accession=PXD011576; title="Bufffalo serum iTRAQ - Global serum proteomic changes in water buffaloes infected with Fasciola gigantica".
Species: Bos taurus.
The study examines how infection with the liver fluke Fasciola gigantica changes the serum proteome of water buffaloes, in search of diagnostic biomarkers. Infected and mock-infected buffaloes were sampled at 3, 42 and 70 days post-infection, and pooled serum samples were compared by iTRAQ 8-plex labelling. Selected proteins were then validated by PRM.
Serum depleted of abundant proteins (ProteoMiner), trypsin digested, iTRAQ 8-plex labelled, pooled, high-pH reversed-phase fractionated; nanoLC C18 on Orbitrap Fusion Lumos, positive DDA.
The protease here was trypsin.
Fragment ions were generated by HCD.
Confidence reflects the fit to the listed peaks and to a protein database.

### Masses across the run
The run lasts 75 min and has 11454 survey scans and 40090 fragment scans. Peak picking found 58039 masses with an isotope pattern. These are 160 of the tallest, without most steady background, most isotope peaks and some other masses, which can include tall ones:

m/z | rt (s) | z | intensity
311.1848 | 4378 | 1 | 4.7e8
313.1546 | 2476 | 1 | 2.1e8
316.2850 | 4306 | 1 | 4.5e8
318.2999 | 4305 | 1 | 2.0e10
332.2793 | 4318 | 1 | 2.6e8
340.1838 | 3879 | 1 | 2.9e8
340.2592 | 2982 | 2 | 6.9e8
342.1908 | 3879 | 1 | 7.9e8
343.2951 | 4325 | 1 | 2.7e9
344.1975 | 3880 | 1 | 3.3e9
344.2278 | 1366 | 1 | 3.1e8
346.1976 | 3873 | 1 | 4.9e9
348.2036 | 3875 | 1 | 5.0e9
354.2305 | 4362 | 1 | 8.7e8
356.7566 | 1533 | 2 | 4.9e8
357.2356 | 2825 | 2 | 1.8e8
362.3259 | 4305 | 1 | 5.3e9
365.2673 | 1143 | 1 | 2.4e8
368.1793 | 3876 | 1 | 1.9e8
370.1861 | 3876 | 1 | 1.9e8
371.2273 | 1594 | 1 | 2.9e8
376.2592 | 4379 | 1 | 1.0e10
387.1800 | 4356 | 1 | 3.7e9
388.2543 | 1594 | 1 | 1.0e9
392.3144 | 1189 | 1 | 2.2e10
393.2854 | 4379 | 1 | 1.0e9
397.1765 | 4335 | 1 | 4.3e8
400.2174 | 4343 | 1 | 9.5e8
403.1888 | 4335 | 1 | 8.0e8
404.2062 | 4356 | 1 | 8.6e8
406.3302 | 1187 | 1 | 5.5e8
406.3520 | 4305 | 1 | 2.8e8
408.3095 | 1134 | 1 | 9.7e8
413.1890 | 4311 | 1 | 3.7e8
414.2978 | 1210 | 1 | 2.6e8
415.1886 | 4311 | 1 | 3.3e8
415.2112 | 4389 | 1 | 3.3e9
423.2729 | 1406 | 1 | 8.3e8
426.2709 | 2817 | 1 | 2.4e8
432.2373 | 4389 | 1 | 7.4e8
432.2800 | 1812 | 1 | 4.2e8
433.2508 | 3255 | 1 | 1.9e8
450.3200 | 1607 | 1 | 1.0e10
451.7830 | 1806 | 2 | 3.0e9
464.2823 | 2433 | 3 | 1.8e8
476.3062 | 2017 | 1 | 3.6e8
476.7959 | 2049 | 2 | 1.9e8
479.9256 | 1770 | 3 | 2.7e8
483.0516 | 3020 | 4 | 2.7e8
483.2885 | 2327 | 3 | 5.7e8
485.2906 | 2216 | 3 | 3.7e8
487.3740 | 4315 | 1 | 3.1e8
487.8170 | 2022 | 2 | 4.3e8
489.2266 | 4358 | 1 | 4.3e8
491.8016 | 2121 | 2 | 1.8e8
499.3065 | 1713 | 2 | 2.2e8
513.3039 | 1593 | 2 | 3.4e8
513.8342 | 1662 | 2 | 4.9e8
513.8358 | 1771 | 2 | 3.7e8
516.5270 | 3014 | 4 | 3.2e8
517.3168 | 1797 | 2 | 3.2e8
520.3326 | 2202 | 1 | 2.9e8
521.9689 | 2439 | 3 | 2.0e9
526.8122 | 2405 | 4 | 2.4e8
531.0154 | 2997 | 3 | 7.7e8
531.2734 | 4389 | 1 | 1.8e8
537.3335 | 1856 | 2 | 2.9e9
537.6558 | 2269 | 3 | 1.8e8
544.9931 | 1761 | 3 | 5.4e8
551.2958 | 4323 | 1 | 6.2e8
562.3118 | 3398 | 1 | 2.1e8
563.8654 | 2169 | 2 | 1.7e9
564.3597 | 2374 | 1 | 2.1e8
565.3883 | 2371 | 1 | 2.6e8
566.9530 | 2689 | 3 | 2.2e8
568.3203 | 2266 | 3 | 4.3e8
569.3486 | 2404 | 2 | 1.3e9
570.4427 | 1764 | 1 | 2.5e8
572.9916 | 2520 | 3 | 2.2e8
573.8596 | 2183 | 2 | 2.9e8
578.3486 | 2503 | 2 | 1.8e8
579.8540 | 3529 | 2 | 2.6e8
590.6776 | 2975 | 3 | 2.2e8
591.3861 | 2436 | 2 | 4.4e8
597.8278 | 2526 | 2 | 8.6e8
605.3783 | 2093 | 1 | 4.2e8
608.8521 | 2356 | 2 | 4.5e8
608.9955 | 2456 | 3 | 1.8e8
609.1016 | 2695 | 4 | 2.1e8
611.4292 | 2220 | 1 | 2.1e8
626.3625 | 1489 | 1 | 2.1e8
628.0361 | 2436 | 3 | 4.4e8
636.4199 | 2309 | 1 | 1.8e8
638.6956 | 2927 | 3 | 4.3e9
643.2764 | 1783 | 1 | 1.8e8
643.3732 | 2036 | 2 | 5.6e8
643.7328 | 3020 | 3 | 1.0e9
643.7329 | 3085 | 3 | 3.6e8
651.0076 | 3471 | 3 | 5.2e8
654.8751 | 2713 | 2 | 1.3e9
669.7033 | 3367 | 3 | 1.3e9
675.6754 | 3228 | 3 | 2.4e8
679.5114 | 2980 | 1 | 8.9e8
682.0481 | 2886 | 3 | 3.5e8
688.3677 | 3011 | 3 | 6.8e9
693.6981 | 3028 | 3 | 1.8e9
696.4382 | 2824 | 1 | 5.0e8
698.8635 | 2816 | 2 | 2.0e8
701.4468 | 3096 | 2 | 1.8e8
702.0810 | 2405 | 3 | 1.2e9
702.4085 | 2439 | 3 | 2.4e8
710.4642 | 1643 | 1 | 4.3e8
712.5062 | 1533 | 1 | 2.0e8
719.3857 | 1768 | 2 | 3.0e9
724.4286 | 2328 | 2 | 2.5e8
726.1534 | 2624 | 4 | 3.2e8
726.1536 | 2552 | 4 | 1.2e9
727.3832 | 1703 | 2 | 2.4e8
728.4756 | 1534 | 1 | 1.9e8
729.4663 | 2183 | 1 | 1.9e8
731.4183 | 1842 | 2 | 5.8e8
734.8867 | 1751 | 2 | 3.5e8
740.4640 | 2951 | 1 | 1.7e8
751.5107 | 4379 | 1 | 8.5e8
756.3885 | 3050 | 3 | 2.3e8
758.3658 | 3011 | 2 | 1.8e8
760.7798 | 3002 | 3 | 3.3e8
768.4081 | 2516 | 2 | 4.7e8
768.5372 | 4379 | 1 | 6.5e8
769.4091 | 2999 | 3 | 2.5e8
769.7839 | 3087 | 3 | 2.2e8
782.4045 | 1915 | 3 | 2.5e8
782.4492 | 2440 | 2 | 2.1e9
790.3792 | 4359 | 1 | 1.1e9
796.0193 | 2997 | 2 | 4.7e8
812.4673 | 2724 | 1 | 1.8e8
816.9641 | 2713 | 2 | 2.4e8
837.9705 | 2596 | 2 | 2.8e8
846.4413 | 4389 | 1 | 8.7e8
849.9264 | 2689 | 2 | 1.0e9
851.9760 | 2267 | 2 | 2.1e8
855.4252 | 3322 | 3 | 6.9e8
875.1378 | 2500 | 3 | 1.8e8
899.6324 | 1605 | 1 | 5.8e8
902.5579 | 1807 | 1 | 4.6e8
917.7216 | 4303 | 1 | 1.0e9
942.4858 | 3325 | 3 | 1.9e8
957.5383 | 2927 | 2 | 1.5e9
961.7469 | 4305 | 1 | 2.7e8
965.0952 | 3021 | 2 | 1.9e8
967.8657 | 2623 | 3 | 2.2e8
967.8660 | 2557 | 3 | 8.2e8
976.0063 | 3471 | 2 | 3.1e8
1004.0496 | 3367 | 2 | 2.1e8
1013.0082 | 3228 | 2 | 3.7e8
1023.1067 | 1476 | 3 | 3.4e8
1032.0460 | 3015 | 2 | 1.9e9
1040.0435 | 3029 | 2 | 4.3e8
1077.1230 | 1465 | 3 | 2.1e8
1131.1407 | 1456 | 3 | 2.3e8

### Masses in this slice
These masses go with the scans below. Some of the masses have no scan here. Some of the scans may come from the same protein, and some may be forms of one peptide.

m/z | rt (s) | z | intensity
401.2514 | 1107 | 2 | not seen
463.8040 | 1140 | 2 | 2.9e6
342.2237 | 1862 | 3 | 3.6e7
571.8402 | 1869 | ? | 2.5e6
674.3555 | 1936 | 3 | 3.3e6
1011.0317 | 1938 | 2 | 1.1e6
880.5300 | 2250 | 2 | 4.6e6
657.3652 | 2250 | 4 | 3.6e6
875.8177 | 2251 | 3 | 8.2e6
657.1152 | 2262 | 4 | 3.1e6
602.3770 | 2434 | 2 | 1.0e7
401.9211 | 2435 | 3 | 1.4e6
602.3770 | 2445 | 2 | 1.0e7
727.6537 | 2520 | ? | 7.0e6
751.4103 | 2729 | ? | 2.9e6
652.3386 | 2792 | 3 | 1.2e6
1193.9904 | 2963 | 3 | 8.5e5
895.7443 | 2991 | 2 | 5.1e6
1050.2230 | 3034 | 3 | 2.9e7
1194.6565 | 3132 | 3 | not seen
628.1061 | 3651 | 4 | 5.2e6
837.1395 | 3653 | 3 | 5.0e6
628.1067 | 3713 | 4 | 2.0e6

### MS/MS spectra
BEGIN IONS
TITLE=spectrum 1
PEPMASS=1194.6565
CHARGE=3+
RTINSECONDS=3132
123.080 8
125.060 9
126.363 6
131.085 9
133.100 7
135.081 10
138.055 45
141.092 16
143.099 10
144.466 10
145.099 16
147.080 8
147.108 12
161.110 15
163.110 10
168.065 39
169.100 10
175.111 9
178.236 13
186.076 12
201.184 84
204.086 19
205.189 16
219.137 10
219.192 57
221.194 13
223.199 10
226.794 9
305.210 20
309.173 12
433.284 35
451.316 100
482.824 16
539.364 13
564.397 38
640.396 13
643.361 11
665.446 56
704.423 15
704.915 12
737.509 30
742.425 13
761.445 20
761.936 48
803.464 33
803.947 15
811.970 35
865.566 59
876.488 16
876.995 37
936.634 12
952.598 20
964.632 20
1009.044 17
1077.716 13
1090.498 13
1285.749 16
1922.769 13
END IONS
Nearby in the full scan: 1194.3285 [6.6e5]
Explained peaks: y(1) +K[iTRAQ8plex] 451.316, b(1) +[iTRAQ8plex]-K[iTRAQ8plex] 737.509, b(3) +NL 964.632, b(3)²⁺ 482.824, b(4) +L 1077.716, b(4)²⁺ 539.364, b(8)²⁺ 761.445, b(9)²⁺ +T 811.970, b(10)²⁺ +Q[Deamidated] 876.488, b(9)-NH3²⁺ 803.464, a(3) 936.634, cleaved tag 305.210, b(10)²⁺ 13C 876.995
Peptide call: [iTRAQ8plex]-K[iTRAQ8plex]NLLESMPTQ[Deamidated]SEQEK[iTRAQ8plex]EVNMK[iTRAQ8plex] isolated at M+1
Probability correct: 50%
Other possibilities: [iTRAQ8plex]-K[iTRAQ8plex]NLLESMPTQSEQEK[iTRAQ8plex]EVNMK[iTRAQ8plex] isolated at M+2 (5%); [iTRAQ8plex]-K[iTRAQ8plex]NLLESMPTQSEQEK[iTRAQ8plex]EVN[Deamidated]MK[iTRAQ8plex] isolated at M+1 (5%); [iTRAQ8plex]-K[iTRAQ8plex]NLLESMPTQSEQ[Deamidated]EK[iTRAQ8plex]EVNMK[iTRAQ8plex] isolated at M+1 (5%)
Either deamidation, or the instrument picked a heavier isotope.
From: AT-rich interactive domain-containing protein 4B (ARID4B, A0A3Q1MC43, Bos taurus), if the peptide is right

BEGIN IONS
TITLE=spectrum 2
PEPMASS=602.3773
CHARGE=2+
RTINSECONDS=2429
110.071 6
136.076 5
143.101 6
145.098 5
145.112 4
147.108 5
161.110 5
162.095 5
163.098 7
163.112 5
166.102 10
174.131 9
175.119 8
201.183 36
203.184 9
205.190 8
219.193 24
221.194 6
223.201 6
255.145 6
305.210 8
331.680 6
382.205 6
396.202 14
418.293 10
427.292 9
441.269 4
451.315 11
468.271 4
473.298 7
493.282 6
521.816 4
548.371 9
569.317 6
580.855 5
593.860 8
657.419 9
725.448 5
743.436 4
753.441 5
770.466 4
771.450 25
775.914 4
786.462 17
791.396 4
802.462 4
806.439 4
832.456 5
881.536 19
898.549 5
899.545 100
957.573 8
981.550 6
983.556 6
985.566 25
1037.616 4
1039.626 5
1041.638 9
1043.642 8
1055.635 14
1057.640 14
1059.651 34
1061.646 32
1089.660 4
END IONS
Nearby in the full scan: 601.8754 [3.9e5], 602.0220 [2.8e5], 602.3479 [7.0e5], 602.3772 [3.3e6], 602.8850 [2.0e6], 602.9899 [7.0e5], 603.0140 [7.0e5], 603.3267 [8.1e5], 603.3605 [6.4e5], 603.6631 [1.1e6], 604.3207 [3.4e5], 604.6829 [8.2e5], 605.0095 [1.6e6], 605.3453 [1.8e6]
Explained peaks: y(1) +R 175.119, y(3) +QR[Methyl] 473.298, y(5) +AL 657.419, y(6) +E 786.462, b(1) +[iTRAQ8plex]-L 418.293, precursor-NH3²⁺ 593.860
Peptide call: [iTRAQ8plex]-LEALQR[Methyl]R
Probability correct: 25%
From: A-kinase anchoring protein 9 (AKAP9, A0A3Q1MK49, Bos taurus), if the peptide is right

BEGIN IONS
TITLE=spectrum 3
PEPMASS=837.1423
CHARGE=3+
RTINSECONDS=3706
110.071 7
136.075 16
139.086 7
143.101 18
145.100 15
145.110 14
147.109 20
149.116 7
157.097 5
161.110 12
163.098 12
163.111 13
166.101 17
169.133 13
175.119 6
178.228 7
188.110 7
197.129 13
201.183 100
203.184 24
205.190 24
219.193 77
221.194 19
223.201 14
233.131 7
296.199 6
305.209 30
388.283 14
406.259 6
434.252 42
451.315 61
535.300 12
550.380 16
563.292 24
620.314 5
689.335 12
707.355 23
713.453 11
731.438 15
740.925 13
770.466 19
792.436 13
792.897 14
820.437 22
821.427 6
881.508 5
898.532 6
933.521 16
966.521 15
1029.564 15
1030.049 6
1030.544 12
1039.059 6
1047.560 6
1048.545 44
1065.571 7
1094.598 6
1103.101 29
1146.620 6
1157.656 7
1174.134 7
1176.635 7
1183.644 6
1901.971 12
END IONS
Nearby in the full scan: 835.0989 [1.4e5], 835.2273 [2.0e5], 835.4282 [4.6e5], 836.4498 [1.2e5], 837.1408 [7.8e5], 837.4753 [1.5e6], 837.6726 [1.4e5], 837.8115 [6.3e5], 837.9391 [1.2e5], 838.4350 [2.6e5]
Explained peaks: y(1) +K[iTRAQ8plex] 451.315, y(2) +V 550.380, y(3) +Y 713.453, y(4) +G 770.466, y(5) +Q 898.532, y(6) +M 1029.564, y(7)²⁺ +K[iTRAQ8plex] 731.438, b(1) +[iTRAQ8plex]-E 434.252, b(2) +E 563.292, b(3) +G 620.314, b(4) +S 707.355, b(5) +L 820.437, b(6) +L 933.521, b(7) +D 1048.545, b(8)²⁺ +K[iTRAQ8plex] 740.925, b(13)²⁺ 1030.049, y(5)-NH3 881.508, b(4)-H2O 689.335, b(7)-H2O 1030.544, a(1) 406.259, a(2) 535.300, a(5) 792.436, imm Y 136.075, cleaved tag 305.209
Peptide call: [iTRAQ8plex]-EEGSLLDK[iTRAQ8plex]MQGYVK[iTRAQ8plex]
Probability correct: 99%
From: Apolipoprotein C-III (APOC3, P19035, Bos taurus)

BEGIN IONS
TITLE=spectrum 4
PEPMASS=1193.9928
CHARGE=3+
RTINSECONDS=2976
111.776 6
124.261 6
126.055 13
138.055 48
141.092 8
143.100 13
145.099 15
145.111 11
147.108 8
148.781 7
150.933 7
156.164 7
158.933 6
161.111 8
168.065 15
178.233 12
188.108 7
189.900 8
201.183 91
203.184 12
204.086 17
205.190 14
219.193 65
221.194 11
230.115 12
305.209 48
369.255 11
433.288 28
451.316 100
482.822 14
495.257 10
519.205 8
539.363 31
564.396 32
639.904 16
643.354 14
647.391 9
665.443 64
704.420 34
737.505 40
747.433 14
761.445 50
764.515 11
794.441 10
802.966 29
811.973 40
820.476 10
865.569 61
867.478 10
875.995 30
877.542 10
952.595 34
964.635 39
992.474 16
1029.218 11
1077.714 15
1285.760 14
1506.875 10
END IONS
Explained peaks: y(1) +K[iTRAQ8plex] 451.316, b(1) +[iTRAQ8plex]-K[iTRAQ8plex] 737.505, b(1)²⁺ 369.255, b(3) +NL 964.635, b(3)²⁺ 482.822, b(4) +L 1077.714, b(4)²⁺ 539.363, b(6)²⁺ +ES 647.391, b(8)²⁺ +MP 761.445, b(9)²⁺ +T 811.973, b(10)²⁺ +Q 875.995, b(9)-H2O²⁺ 802.966, b(10)-NH3²⁺ 867.478, cleaved tag 305.209
Peptide call: [iTRAQ8plex]-K[iTRAQ8plex]NLLESMPTQSEQEK[iTRAQ8plex]EVNMK[iTRAQ8plex]
Probability correct: 80%
From: AT-rich interactive domain-containing protein 4B (ARID4B, A0A3Q1MC43, Bos taurus), if the peptide is right

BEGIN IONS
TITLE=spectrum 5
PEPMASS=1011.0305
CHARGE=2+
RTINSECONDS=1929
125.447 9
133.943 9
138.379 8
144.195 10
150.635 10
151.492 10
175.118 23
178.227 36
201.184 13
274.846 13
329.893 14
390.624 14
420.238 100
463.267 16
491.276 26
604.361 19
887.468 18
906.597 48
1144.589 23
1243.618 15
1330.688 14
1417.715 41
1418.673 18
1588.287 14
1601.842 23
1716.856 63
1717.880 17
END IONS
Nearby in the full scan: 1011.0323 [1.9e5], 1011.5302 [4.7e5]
Explained peaks: y(1) +R 175.118, y(8) 887.468, y(10) +QE 1144.589, y(11) +V 1243.618, y(12) +S 1330.688, y(13) +S 1417.715, y(15) +AL 1601.842, b(1) +[iTRAQ8plex]-D 420.238, b(2) +A 491.276, b(3) +L 604.361
Peptide call: [iTRAQ8plex]-DALSSVQESQVAQQAR
Probability correct: 99%
From: Apolipoprotein C-III (APOC3, P19035, Bos taurus)

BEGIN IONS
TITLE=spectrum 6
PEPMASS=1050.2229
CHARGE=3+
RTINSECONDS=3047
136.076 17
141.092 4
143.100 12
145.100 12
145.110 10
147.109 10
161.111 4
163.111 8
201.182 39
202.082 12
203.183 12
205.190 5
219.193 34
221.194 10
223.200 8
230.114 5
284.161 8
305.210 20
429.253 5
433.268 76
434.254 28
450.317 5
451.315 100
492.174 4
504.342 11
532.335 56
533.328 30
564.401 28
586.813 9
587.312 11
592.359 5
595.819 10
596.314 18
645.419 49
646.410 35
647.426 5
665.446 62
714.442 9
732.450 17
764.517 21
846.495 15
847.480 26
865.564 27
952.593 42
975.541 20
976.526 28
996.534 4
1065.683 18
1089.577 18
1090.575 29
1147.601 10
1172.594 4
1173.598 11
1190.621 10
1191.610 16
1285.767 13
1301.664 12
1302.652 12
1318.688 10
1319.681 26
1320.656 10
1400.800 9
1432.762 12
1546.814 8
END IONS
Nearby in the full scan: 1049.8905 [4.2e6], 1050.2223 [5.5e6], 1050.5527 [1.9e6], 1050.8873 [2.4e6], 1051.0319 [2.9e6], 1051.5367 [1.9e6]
Explained peaks: y(1) +K[iTRAQ8plex] 451.315, b(2) +[iTRAQ8plex]-NL 532.335, b(3) +L 645.419, b(7) 1089.577, b(8) +T 1190.621, b(9) +Q 1318.688, b(8)-NH3 1173.598, b(9)-NH3 1301.664, a(2) 504.342, cleaved tag 305.210
Peptide call: [iTRAQ8plex]-NLLESMPTQSEQEK[iTRAQ8plex]EVN[Deamidated]MK[iTRAQ8plex]
Probability correct: 30%
Other possibilities: [iTRAQ8plex]-NLLESMPTQSEQ[Deamidated]EK[iTRAQ8plex]EVNMK[iTRAQ8plex] (10%); [iTRAQ8plex]-NLLESMPTQSEQEK[iTRAQ8plex]EVNMK[iTRAQ8plex] isolated at M+1 (10%); [iTRAQ8plex]-NLLESMPTQ[Deamidated]SEQEK[iTRAQ8plex]EVNMK[iTRAQ8plex] (5%)
Either deamidation, or the instrument picked a heavier isotope.
From: AT-rich interactive domain-containing protein 4B (ARID4B, A0A3Q1MC43, Bos taurus), if the peptide is right

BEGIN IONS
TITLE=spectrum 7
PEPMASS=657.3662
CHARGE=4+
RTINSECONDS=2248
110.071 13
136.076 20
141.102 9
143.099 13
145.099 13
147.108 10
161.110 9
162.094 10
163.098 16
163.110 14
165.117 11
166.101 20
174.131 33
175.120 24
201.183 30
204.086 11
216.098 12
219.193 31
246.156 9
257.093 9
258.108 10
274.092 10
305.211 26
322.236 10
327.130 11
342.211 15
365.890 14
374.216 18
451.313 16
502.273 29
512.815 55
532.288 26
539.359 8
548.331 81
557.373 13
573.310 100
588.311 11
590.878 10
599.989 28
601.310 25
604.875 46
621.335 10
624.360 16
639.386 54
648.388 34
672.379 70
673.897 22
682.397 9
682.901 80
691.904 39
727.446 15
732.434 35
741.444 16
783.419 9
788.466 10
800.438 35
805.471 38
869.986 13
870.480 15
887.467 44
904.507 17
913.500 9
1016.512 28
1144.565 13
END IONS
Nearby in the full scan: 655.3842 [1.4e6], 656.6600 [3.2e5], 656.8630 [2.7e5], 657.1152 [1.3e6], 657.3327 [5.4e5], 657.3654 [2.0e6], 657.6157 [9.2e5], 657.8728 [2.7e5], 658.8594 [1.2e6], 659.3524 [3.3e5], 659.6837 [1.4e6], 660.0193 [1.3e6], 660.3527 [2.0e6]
Explained peaks: y(1) +R 175.120, y(2) +A 246.156, y(3) +Q 374.216, y(4) +Q 502.273, y(5) +A 573.310, y(6) +V 672.379, y(7) +Q 800.438, y(8) +S 887.467, y(9) +E 1016.512, y(10) +Q 1144.565, b(4)²⁺ 512.815, b(5)²⁺ +A 548.331, b(6)²⁺ +L 604.875, b(7)²⁺ +S 648.388, b(8)²⁺ +S 691.904, b(9)²⁺ +V 741.444, b(10)²⁺ +Q 805.471, b(11)²⁺ +E 869.986, b(12)²⁺ +S 913.500, y(7)-NH3 783.419, b(7)-H2O²⁺ 639.386, b(8)-H2O²⁺ 682.901, b(9)-H2O²⁺ 732.434, b(12)-H2O²⁺ 904.507, internal-SQ 216.098, internal-QE 258.108, cleaved tag 305.211, b(11)²⁺ 13C 870.480
Peptide call: [iTRAQ8plex]-TAK[iTRAQ8plex]DALSSVQESQVAQQAR isolated at M+1
Probability correct: 99%
From: Apolipoprotein C-III (APOC3, P19035, Bos taurus)

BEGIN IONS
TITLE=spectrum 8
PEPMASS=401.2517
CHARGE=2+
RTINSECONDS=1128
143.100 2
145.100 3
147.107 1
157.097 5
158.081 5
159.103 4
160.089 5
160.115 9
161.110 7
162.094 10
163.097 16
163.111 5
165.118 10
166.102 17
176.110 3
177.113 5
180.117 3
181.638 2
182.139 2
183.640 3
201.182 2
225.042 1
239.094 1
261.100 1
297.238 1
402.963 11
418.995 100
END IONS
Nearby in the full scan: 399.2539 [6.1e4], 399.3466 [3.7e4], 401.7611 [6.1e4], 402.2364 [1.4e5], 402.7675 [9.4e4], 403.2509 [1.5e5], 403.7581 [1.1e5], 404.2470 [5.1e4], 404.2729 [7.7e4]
Explained peaks: no ion series assigned
Peptide call: unidentified

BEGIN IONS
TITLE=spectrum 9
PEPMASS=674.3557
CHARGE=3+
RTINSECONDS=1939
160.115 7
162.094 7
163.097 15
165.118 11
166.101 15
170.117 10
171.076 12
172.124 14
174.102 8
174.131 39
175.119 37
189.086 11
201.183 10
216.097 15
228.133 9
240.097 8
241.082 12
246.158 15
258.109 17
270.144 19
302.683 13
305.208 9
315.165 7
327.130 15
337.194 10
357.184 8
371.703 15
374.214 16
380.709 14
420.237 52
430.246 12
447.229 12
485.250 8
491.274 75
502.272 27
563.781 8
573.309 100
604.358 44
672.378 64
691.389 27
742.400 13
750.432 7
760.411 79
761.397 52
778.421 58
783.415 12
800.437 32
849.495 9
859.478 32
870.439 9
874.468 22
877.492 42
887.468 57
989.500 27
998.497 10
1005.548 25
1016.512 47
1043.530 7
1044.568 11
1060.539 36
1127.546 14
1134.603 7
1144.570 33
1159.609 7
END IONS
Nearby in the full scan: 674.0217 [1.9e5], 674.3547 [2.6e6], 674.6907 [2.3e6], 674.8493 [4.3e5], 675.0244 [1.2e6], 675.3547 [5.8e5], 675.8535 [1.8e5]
Same neutral mass as scan 5, at another charge and at about the same time. Recurring here: scan 5's b(1), b(2), b(3), y(1), y(8) and y(10).
Explained peaks: y(1) +R 175.119, y(2) +A 246.158, y(3) +Q 374.214, y(4) +Q 502.272, y(5) +A 573.309, y(6) +V 672.378, y(7) +Q 800.437, y(8) +S 887.468, y(9) +E 1016.512, y(10) +Q 1144.570, b(1) +[iTRAQ8plex]-D 420.237, b(2) +A 491.274, b(3) +L 604.358, b(4) +S 691.389, b(5) +S 778.421, b(6) +V 877.492, b(7) +Q 1005.548, b(8) +E 1134.603, y(3)-NH3 357.184, y(4)-NH3 485.250, y(7)-NH3 783.415, y(8)-NH3 870.439, y(9)-H2O 998.497, y(10)-NH3 1127.546, y(10)-H2O²⁺ 563.781, b(5)-H2O 760.411, b(6)-H2O 859.478, a(5) 750.432, a(6) 849.495, internal-SQ 216.097, internal-VQ 228.133, internal-QE-H2O 240.097, internal-QE 258.109, internal-SVQ 315.165
Peptide call: [iTRAQ8plex]-DALSSVQESQVAQQAR
Probability correct: 99%
From: Apolipoprotein C-III (APOC3, P19035, Bos taurus)

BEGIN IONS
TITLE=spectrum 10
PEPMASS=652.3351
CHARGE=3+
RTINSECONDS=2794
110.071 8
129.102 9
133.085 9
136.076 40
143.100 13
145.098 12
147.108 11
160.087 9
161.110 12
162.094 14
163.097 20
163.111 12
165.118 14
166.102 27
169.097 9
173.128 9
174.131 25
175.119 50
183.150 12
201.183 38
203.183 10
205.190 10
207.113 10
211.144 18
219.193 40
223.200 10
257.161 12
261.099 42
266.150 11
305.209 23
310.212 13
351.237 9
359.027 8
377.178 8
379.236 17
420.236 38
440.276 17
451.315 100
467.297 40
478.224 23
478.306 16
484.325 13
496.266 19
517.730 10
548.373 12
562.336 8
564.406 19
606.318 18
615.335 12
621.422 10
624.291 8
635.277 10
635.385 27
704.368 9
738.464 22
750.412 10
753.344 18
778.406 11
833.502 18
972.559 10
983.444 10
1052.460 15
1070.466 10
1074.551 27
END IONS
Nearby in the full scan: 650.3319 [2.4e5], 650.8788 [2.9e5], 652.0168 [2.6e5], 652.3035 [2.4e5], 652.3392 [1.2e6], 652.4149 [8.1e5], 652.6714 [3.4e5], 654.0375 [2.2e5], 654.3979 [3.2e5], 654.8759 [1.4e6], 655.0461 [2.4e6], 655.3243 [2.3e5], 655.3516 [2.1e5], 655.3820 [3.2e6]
Explained peaks: y(1) +K[iTRAQ8plex] 451.315, y(2) +L 564.406, y(4) +SS 738.464, y(6) +SF 972.559, b(1) +[iTRAQ8plex]-D 420.236, b(2) +W 606.318, b(3) +M[Oxidation] 753.344, b(5) +TE 983.444, b(6) +S 1070.466, b(6)-H2O 1052.460, cleaved tag 305.209
Peptide call: [iTRAQ8plex]-DWM[Oxidation]TESFSSLK[iTRAQ8plex]
Probability correct: 99%
From: Apolipoprotein C-III (APOC3, P19035, Bos taurus)

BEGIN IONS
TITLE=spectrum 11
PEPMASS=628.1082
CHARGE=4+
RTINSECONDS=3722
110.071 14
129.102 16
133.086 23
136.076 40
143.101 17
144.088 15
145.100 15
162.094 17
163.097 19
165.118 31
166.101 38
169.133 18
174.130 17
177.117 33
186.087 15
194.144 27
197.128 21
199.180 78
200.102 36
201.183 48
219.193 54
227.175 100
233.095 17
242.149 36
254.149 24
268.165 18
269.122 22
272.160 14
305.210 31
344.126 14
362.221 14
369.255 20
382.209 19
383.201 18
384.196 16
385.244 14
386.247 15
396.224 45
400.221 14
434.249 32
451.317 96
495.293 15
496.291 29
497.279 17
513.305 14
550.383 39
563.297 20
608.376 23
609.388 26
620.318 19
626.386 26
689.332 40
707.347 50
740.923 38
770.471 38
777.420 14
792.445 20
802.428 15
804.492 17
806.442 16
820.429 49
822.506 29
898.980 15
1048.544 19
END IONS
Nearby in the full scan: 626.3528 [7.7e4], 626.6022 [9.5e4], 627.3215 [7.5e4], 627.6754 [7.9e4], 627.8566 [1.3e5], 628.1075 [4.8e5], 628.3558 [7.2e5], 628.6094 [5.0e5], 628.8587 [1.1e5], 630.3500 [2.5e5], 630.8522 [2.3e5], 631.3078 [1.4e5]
Same neutral mass as scan 3, at another charge and at about the same time. Shared peaks include scan 3's b(3), b(4), b(5), b(7), b(8)²⁺, y(1), y(2) and y(4).
Explained peaks: y(1) +K[iTRAQ8plex] 451.317, y(2) +V 550.383, y(4) +GY 770.471, b(1) +[iTRAQ8plex]-E 434.249, b(2) +E 563.297, b(3) +G 620.318, b(4) +S 707.347, b(5) +L 820.429, b(7) +LD 1048.544, b(8)²⁺ +K[iTRAQ8plex] 740.923, b(9)²⁺ +M 806.442, b(11)²⁺ +QG 898.980, b(4)-H2O 689.332, b(5)-H2O 802.428, imm Y 136.076, cleaved tag 305.210
Peptide call: [iTRAQ8plex]-EEGSLLDK[iTRAQ8plex]MQGYVK[iTRAQ8plex]
Probability correct: 99%
From: Apolipoprotein C-III (APOC3, P19035, Bos taurus)

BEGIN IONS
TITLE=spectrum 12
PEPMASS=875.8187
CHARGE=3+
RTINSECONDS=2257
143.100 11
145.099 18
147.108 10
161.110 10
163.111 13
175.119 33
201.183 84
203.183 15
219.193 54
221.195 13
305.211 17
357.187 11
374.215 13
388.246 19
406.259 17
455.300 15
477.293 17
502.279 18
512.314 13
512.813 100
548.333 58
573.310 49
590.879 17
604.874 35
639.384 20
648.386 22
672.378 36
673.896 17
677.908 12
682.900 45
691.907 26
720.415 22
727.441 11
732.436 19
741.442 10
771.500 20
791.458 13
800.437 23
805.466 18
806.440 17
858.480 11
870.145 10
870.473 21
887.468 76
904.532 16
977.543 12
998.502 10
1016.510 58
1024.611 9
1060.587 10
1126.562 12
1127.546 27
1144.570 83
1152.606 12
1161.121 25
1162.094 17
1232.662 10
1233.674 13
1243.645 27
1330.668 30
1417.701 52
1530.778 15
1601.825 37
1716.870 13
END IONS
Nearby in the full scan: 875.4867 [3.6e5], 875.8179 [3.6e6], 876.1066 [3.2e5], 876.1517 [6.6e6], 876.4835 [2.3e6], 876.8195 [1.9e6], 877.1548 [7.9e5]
Relative to scan 5, the neutral mass is about 604.39 Da heavier. Recurring here: scan 5's y(1), y(8), y(10), y(11), y(12), y(13) and y(15). Moved by the same mass: that scan's b(1) to 1024.611 (b(4) here).
Explained peaks: y(1) +R 175.119, y(3) +QA 374.215, y(4) +Q 502.279, y(5) +A 573.310, y(6) +V 672.378, y(7) +Q 800.437, y(8) +S 887.468, y(9) +E 1016.510, y(10) +Q 1144.570, y(11) +V 1243.645, y(12) +S 1330.668, y(13) +S 1417.701, y(14) +L 1530.778, y(15) +A 1601.825, y(16) +D 1716.870, b(1) +[iTRAQ8plex]-T 406.259, b(2) +A 477.293, b(3)²⁺ +K[iTRAQ8plex] 455.300, b(4) +D 1024.611, b(4)²⁺ 512.813, b(5)²⁺ +A 548.333, b(6)²⁺ +L 604.874, b(7)²⁺ +S 648.386, b(8)²⁺ +S 691.907, b(9)²⁺ +V 741.442, b(10)²⁺ +Q 805.466, b(13)²⁺ +ESQ 977.543, y(3)-NH3 357.187, y(9)-H2O 998.502, y(10)-H2O 1126.562, y(10)-NH3 1127.546, b(7)-H2O²⁺ 639.384, b(8)-H2O²⁺ 682.900, b(9)-H2O²⁺ 732.436, precursor-NH3³⁺ 870.145, cleaved tag 305.211, precursor-NH3³⁺ 13C 870.473
Peptide call: [iTRAQ8plex]-TAK[iTRAQ8plex]DALSSVQESQVAQQAR
Probability correct: 99%
From: Apolipoprotein C-III (APOC3, P19035, Bos taurus)

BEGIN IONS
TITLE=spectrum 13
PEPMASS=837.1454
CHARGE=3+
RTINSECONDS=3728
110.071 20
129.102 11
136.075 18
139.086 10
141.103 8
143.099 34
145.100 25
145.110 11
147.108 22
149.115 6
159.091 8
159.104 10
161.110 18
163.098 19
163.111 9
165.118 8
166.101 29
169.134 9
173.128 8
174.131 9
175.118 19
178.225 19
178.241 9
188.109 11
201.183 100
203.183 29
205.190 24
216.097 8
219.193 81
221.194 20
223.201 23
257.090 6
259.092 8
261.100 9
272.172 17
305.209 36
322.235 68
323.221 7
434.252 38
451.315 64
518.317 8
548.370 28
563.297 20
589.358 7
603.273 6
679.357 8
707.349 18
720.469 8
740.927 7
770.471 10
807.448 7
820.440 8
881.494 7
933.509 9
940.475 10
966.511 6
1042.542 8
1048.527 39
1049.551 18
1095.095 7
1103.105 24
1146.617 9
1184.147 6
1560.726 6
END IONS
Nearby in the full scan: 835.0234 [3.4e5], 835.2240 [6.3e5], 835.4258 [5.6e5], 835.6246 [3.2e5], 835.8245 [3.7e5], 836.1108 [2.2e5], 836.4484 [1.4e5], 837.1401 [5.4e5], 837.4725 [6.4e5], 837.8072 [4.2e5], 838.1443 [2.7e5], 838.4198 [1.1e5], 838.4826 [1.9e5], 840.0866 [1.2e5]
The same precursor as scan 3 and at about the same time. Recurring here: that scan's b(2), b(4), b(5), b(6), b(7), b(8)²⁺, y(1) and y(4).
Explained peaks: y(1) +K[iTRAQ8plex] 451.315, y(4) +GYV 770.471, b(1) +[iTRAQ8plex]-E 434.252, b(2) +E 563.297, b(4) +GS 707.349, b(5) +L 820.440, b(6) +L 933.509, b(7) +D 1048.527, b(8)²⁺ +K[iTRAQ8plex] 740.927, y(5)-NH3 881.494, a(4) 679.357, imm Y 136.075, cleaved tag 305.209
Peptide call: [iTRAQ8plex]-EEGSLLDK[iTRAQ8plex]MQGYVK[iTRAQ8plex]
Probability correct: 99%
From: Apolipoprotein C-III (APOC3, P19035, Bos taurus)

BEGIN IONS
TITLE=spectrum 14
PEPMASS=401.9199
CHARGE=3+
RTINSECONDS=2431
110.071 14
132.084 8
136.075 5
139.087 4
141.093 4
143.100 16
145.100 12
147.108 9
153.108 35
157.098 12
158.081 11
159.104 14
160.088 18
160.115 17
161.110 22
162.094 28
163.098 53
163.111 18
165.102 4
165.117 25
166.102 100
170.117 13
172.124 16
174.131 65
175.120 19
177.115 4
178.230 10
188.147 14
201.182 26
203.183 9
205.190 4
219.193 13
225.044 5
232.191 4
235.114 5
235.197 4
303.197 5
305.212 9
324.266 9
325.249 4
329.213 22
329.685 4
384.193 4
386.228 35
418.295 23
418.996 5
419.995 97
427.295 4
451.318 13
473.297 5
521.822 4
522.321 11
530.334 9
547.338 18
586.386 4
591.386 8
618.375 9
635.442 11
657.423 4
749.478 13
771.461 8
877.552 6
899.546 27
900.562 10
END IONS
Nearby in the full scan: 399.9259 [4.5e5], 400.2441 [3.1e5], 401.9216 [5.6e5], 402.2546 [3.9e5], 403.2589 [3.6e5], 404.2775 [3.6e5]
Explained peaks: y(1) +R 175.120, y(3) +QR[Methyl] 473.297, y(4) +L 586.386, y(5) +A 657.423, y(5)²⁺ 329.213, b(1) +[iTRAQ8plex]-L 418.295, b(2) +E 547.338, b(3) +A 618.375, cleaved tag 305.212
Peptide call: [iTRAQ8plex]-LEALQR[Methyl]R
Probability correct: 40%
From: A-kinase anchoring protein 9 (AKAP9, A0A3Q1MK49, Bos taurus), if the peptide is right

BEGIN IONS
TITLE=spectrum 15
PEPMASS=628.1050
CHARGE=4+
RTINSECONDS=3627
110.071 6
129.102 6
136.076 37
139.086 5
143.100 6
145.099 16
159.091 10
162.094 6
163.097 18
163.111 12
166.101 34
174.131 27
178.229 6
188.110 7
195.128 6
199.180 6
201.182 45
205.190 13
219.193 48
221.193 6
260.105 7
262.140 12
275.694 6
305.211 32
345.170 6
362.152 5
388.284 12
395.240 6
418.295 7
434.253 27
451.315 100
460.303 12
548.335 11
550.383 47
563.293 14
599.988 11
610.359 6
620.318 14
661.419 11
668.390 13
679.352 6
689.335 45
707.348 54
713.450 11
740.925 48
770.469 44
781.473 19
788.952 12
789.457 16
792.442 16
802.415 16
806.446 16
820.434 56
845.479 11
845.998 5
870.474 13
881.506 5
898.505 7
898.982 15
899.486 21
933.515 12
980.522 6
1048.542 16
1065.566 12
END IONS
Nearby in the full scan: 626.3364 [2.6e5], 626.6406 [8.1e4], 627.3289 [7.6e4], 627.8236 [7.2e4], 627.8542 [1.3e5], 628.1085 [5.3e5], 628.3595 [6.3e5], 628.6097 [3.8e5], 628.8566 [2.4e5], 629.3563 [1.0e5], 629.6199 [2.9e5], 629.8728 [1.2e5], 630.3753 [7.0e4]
The same precursor as scan 11, but 2 min earlier. Shared peaks include scan 11's b(5), b(7), b(8)²⁺, b(9)²⁺, b(11)²⁺, y(1), y(2) and y(4).
Explained peaks: y(1) +K[iTRAQ8plex] 451.315, y(2) +V 550.383, y(2)²⁺ 275.694, y(3) +Y 713.450, y(4) +G 770.469, y(8)²⁺ 788.952, b(1) +[iTRAQ8plex]-E 434.253, b(2) +E 563.293, b(3) +G 620.318, b(4) +S 707.348, b(5) +L 820.434, b(6) +L 933.515, b(7) +D 1048.542, b(8)²⁺ +K[iTRAQ8plex] 740.925, b(9)²⁺ +M 806.446, b(10)²⁺ +Q 870.474, b(11)²⁺ +G 898.982, b(12)²⁺ +Y 980.522, y(5)-NH3 881.506, b(4)-H2O 689.335, b(5)-H2O 802.415, a(4) 679.352, a(5) 792.442, internal-MQ 260.105, internal-DK[iTRAQ8plex] 548.335, internal-LDK[iTRAQ8plex] 661.419, imm Y 136.076, cleaved tag 305.211, y(8)²⁺ 13C 789.457, b(11)²⁺ 13C 899.486
Peptide call: [iTRAQ8plex]-EEGSLLDK[iTRAQ8plex]MQGYVK[iTRAQ8plex]
Probability correct: 99%
From: Apolipoprotein C-III (APOC3, P19035, Bos taurus)

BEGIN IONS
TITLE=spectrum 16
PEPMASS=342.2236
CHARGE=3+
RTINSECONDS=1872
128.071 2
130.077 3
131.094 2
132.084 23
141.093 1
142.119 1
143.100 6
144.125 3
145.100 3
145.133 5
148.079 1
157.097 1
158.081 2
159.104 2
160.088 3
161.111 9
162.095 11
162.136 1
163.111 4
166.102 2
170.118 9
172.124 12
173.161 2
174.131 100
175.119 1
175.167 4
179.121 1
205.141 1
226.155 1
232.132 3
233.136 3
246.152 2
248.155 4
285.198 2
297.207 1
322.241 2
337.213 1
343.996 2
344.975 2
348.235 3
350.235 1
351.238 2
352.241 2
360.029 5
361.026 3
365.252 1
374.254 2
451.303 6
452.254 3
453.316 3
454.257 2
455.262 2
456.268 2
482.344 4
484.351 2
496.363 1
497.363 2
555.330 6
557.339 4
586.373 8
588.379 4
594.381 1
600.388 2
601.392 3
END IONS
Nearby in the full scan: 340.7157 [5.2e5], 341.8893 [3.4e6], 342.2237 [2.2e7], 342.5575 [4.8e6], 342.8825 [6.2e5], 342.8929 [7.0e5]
Explained peaks: no ion series assigned
Peptide call: unknown

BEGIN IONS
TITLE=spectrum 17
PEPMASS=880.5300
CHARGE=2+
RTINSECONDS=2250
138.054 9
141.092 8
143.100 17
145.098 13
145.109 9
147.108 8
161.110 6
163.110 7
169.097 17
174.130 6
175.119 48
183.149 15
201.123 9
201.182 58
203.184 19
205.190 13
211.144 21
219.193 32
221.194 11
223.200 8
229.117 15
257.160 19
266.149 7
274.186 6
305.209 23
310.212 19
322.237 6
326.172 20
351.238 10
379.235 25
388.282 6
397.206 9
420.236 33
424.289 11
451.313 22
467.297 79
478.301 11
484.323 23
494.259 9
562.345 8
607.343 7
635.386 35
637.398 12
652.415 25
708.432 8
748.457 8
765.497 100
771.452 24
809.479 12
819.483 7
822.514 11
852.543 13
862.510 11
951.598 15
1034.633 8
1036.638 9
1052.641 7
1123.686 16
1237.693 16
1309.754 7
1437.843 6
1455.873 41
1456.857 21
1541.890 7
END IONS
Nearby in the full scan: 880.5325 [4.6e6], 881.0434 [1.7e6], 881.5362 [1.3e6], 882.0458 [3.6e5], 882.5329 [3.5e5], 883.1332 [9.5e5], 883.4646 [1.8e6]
Explained peaks: y(1) +K[iTRAQ8plex] 451.313, y(4) +AAD 708.432, y(5) +T 809.479, b(1) +[iTRAQ8plex]-D 420.236, b(2) +K[iTRAQ8plex] 852.543, b(3) +V 951.598, b(4) +T 1052.641, b(5) +A 1123.686, b(5)²⁺ 562.345, b(7) +AD 1309.754, b(4)-H2O 1034.633, cleaved tag 305.209
Peptide call: [iTRAQ8plex]-DK[iTRAQ8plex]VTAADK[iTRAQ8plex]
Probability correct: 90%
From: A-kinase anchoring protein 9 (AKAP9, A0A3Q1MK49, Bos taurus)

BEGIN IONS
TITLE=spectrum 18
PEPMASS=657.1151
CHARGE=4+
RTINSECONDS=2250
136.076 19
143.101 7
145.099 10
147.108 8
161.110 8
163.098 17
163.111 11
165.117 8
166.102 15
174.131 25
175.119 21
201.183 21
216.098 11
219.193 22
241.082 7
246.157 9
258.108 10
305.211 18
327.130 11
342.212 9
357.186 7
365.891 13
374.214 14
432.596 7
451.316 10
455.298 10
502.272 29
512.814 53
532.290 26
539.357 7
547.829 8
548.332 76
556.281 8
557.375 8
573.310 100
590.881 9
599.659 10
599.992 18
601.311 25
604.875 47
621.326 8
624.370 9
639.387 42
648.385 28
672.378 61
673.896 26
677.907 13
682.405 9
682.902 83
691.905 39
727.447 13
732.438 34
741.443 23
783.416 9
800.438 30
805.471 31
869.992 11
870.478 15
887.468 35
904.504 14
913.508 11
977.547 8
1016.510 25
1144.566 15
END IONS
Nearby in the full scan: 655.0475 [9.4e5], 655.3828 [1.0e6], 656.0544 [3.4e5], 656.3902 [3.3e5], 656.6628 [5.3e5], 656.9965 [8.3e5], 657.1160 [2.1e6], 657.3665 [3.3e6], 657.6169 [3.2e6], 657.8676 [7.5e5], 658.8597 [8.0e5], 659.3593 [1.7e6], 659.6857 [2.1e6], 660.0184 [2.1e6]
The same neutral mass as scan 12, at another charge and at about the same time. The peaks in common include that scan's y(3), y(4), y(5), y(6), y(7), y(8), y(9) and y(10).
Explained peaks: y(1) +R 175.119, y(2) +A 246.157, y(3) +Q 374.214, y(4) +Q 502.272, y(5) +A 573.310, y(6) +V 672.378, y(7) +Q 800.438, y(8) +S 887.468, y(9) +E 1016.510, y(10) +Q 1144.566, b(3)²⁺ +[iTRAQ8plex]-TAK[iTRAQ8plex] 455.298, b(4)²⁺ +D 512.814, b(5)²⁺ +A 548.332, b(6)²⁺ +L 604.875, b(7)²⁺ +S 648.385, b(8)²⁺ +S 691.905, b(9)²⁺ +V 741.443, b(10)²⁺ +Q 805.471, b(11)²⁺ +E 869.992, b(12)²⁺ +S 913.508, b(13)²⁺ +Q 977.547, y(3)-NH3 357.186, y(5)-NH3 556.281, y(7)-NH3 783.416, b(7)-H2O²⁺ 639.387, b(8)-H2O²⁺ 682.902, b(9)-H2O²⁺ 732.438, b(12)-H2O²⁺ 904.504, internal-SQ 216.098, internal-QE 258.108, cleaved tag 305.211
Peptide call: [iTRAQ8plex]-TAK[iTRAQ8plex]DALSSVQESQVAQQAR
Probability correct: 99%
From: Apolipoprotein C-III (APOC3, P19035, Bos taurus)

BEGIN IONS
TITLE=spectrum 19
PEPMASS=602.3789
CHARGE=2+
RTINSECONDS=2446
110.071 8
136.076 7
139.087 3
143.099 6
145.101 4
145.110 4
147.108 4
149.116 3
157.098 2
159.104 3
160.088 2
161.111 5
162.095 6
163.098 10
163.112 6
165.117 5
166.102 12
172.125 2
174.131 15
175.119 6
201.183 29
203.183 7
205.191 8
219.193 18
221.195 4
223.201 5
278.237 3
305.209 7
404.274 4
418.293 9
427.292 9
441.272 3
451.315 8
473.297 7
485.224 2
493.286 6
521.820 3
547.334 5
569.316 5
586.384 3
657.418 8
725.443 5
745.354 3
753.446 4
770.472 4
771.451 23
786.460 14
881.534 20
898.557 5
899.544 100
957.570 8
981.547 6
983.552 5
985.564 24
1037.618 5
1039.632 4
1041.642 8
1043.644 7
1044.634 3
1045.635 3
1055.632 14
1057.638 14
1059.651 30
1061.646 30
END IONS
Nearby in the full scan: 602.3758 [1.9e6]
Explained peaks: y(1) +R 175.119, y(3) +QR[Methyl] 473.297, y(4) +L 586.384, y(5) +A 657.418, y(6) +E 786.460, b(1) +[iTRAQ8plex]-L 418.293, b(2) +E 547.334
Peptide call: [iTRAQ8plex]-LEALQR[Methyl]R
Probability correct: 40%
From: A-kinase anchoring protein 9 (AKAP9, A0A3Q1MK49, Bos taurus), if the peptide is right

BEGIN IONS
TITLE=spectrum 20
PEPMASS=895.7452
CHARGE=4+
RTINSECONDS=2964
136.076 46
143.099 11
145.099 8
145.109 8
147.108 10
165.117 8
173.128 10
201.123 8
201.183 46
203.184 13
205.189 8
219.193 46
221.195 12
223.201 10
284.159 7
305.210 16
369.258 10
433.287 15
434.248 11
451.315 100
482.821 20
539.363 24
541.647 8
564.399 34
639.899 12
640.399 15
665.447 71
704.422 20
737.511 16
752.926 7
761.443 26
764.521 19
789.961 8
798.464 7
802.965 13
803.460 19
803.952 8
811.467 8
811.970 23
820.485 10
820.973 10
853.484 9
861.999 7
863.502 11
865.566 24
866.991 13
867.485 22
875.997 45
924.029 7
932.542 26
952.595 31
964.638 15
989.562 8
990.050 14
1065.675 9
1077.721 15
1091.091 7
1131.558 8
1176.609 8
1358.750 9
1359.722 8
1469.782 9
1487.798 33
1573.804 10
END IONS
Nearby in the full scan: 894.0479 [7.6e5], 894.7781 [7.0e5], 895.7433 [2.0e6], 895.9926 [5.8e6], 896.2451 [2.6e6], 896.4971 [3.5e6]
Explained peaks: y(1) +K[iTRAQ8plex] 451.315, b(1) +[iTRAQ8plex]-K[iTRAQ8plex] 737.511, b(1)²⁺ 369.258, b(3) +NL 964.638, b(3)²⁺ 482.821, b(4) +L 1077.721, b(4)²⁺ 539.363, b(8)²⁺ 761.443, b(9)²⁺ +T 811.970, b(10)²⁺ +Q 875.997, b(8)-NH3²⁺ 752.926, b(9)-H2O²⁺ 802.965, b(9)-NH3²⁺ 803.460, b(10)-H2O²⁺ 866.991, b(10)-NH3²⁺ 867.485, cleaved tag 305.210
Peptide call: [iTRAQ8plex]-K[iTRAQ8plex]NLLESMPTQSEQEK[iTRAQ8plex]EVNMK[iTRAQ8plex]
Probability correct: 80%
From: AT-rich interactive domain-containing protein 4B (ARID4B, A0A3Q1MC43, Bos taurus), if the peptide is right

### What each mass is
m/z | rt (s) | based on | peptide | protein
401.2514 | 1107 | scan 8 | not assigned | -
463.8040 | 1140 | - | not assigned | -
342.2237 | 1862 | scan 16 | not assigned | -
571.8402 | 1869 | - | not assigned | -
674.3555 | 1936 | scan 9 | [iTRAQ8plex]-DALSSVQESQVAQQAR | APOC3
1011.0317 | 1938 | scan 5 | [iTRAQ8plex]-DALSSVQESQVAQQAR | APOC3
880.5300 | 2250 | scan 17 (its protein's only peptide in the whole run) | [iTRAQ8plex]-DK[iTRAQ8plex]VTAADK[iTRAQ8plex] | AKAP9 (rests on one peptide)
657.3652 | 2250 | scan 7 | [iTRAQ8plex]-TAK[iTRAQ8plex]DALSSVQESQVAQQAR isolated at M+1 | APOC3
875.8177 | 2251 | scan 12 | [iTRAQ8plex]-TAK[iTRAQ8plex]DALSSVQESQVAQQAR | APOC3
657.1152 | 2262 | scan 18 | [iTRAQ8plex]-TAK[iTRAQ8plex]DALSSVQESQVAQQAR | APOC3
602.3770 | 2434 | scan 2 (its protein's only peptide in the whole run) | [iTRAQ8plex]-LEALQR[Methyl]R (only a guess) | AKAP9, if the peptide is right (rests on one peptide)
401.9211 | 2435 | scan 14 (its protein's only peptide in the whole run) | [iTRAQ8plex]-LEALQR[Methyl]R (only a guess) | AKAP9, if the peptide is right (rests on one peptide)
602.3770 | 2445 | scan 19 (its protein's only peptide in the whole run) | [iTRAQ8plex]-LEALQR[Methyl]R (only a guess) | AKAP9, if the peptide is right (rests on one peptide)
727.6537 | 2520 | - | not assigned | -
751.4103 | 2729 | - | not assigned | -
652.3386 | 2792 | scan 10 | [iTRAQ8plex]-DWM[Oxidation]TESFSSLK[iTRAQ8plex] | APOC3
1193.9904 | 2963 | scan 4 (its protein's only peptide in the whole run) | [iTRAQ8plex]-K[iTRAQ8plex]NLLESMPTQSEQEK[iTRAQ8plex]EVNMK[iTRAQ8plex] (uncertain) | ARID4B, if the peptide is right (rests on one peptide)
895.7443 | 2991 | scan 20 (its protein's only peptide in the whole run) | [iTRAQ8plex]-K[iTRAQ8plex]NLLESMPTQSEQEK[iTRAQ8plex]EVNMK[iTRAQ8plex] (uncertain) | ARID4B, if the peptide is right (rests on one peptide)
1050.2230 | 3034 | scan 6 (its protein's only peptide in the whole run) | [iTRAQ8plex]-NLLESMPTQSEQEK[iTRAQ8plex]EVN[Deamidated]MK[iTRAQ8plex] (only a guess) | ARID4B, if the peptide is right (rests on one peptide)
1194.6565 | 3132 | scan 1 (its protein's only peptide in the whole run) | [iTRAQ8plex]-K[iTRAQ8plex]NLLESMPTQ[Deamidated]SEQEK[iTRAQ8plex]EVNMK[iTRAQ8plex] isolated at M+1 (uncertain) | ARID4B, if the peptide is right (rests on one peptide)
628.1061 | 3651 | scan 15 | [iTRAQ8plex]-EEGSLLDK[iTRAQ8plex]MQGYVK[iTRAQ8plex] | APOC3
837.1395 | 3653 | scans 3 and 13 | [iTRAQ8plex]-EEGSLLDK[iTRAQ8plex]MQGYVK[iTRAQ8plex] | APOC3
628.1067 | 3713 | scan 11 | [iTRAQ8plex]-EEGSLLDK[iTRAQ8plex]MQGYVK[iTRAQ8plex] | APOC3

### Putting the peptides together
- Scans 3, 5, 7, 9, 10, 11, 12, 13, 15 and 18: 4 peptides of Apolipoprotein C-III (APOC3, P19035, Bos taurus). These scans cover residues 24-37 and 42-71 of its 96 residues.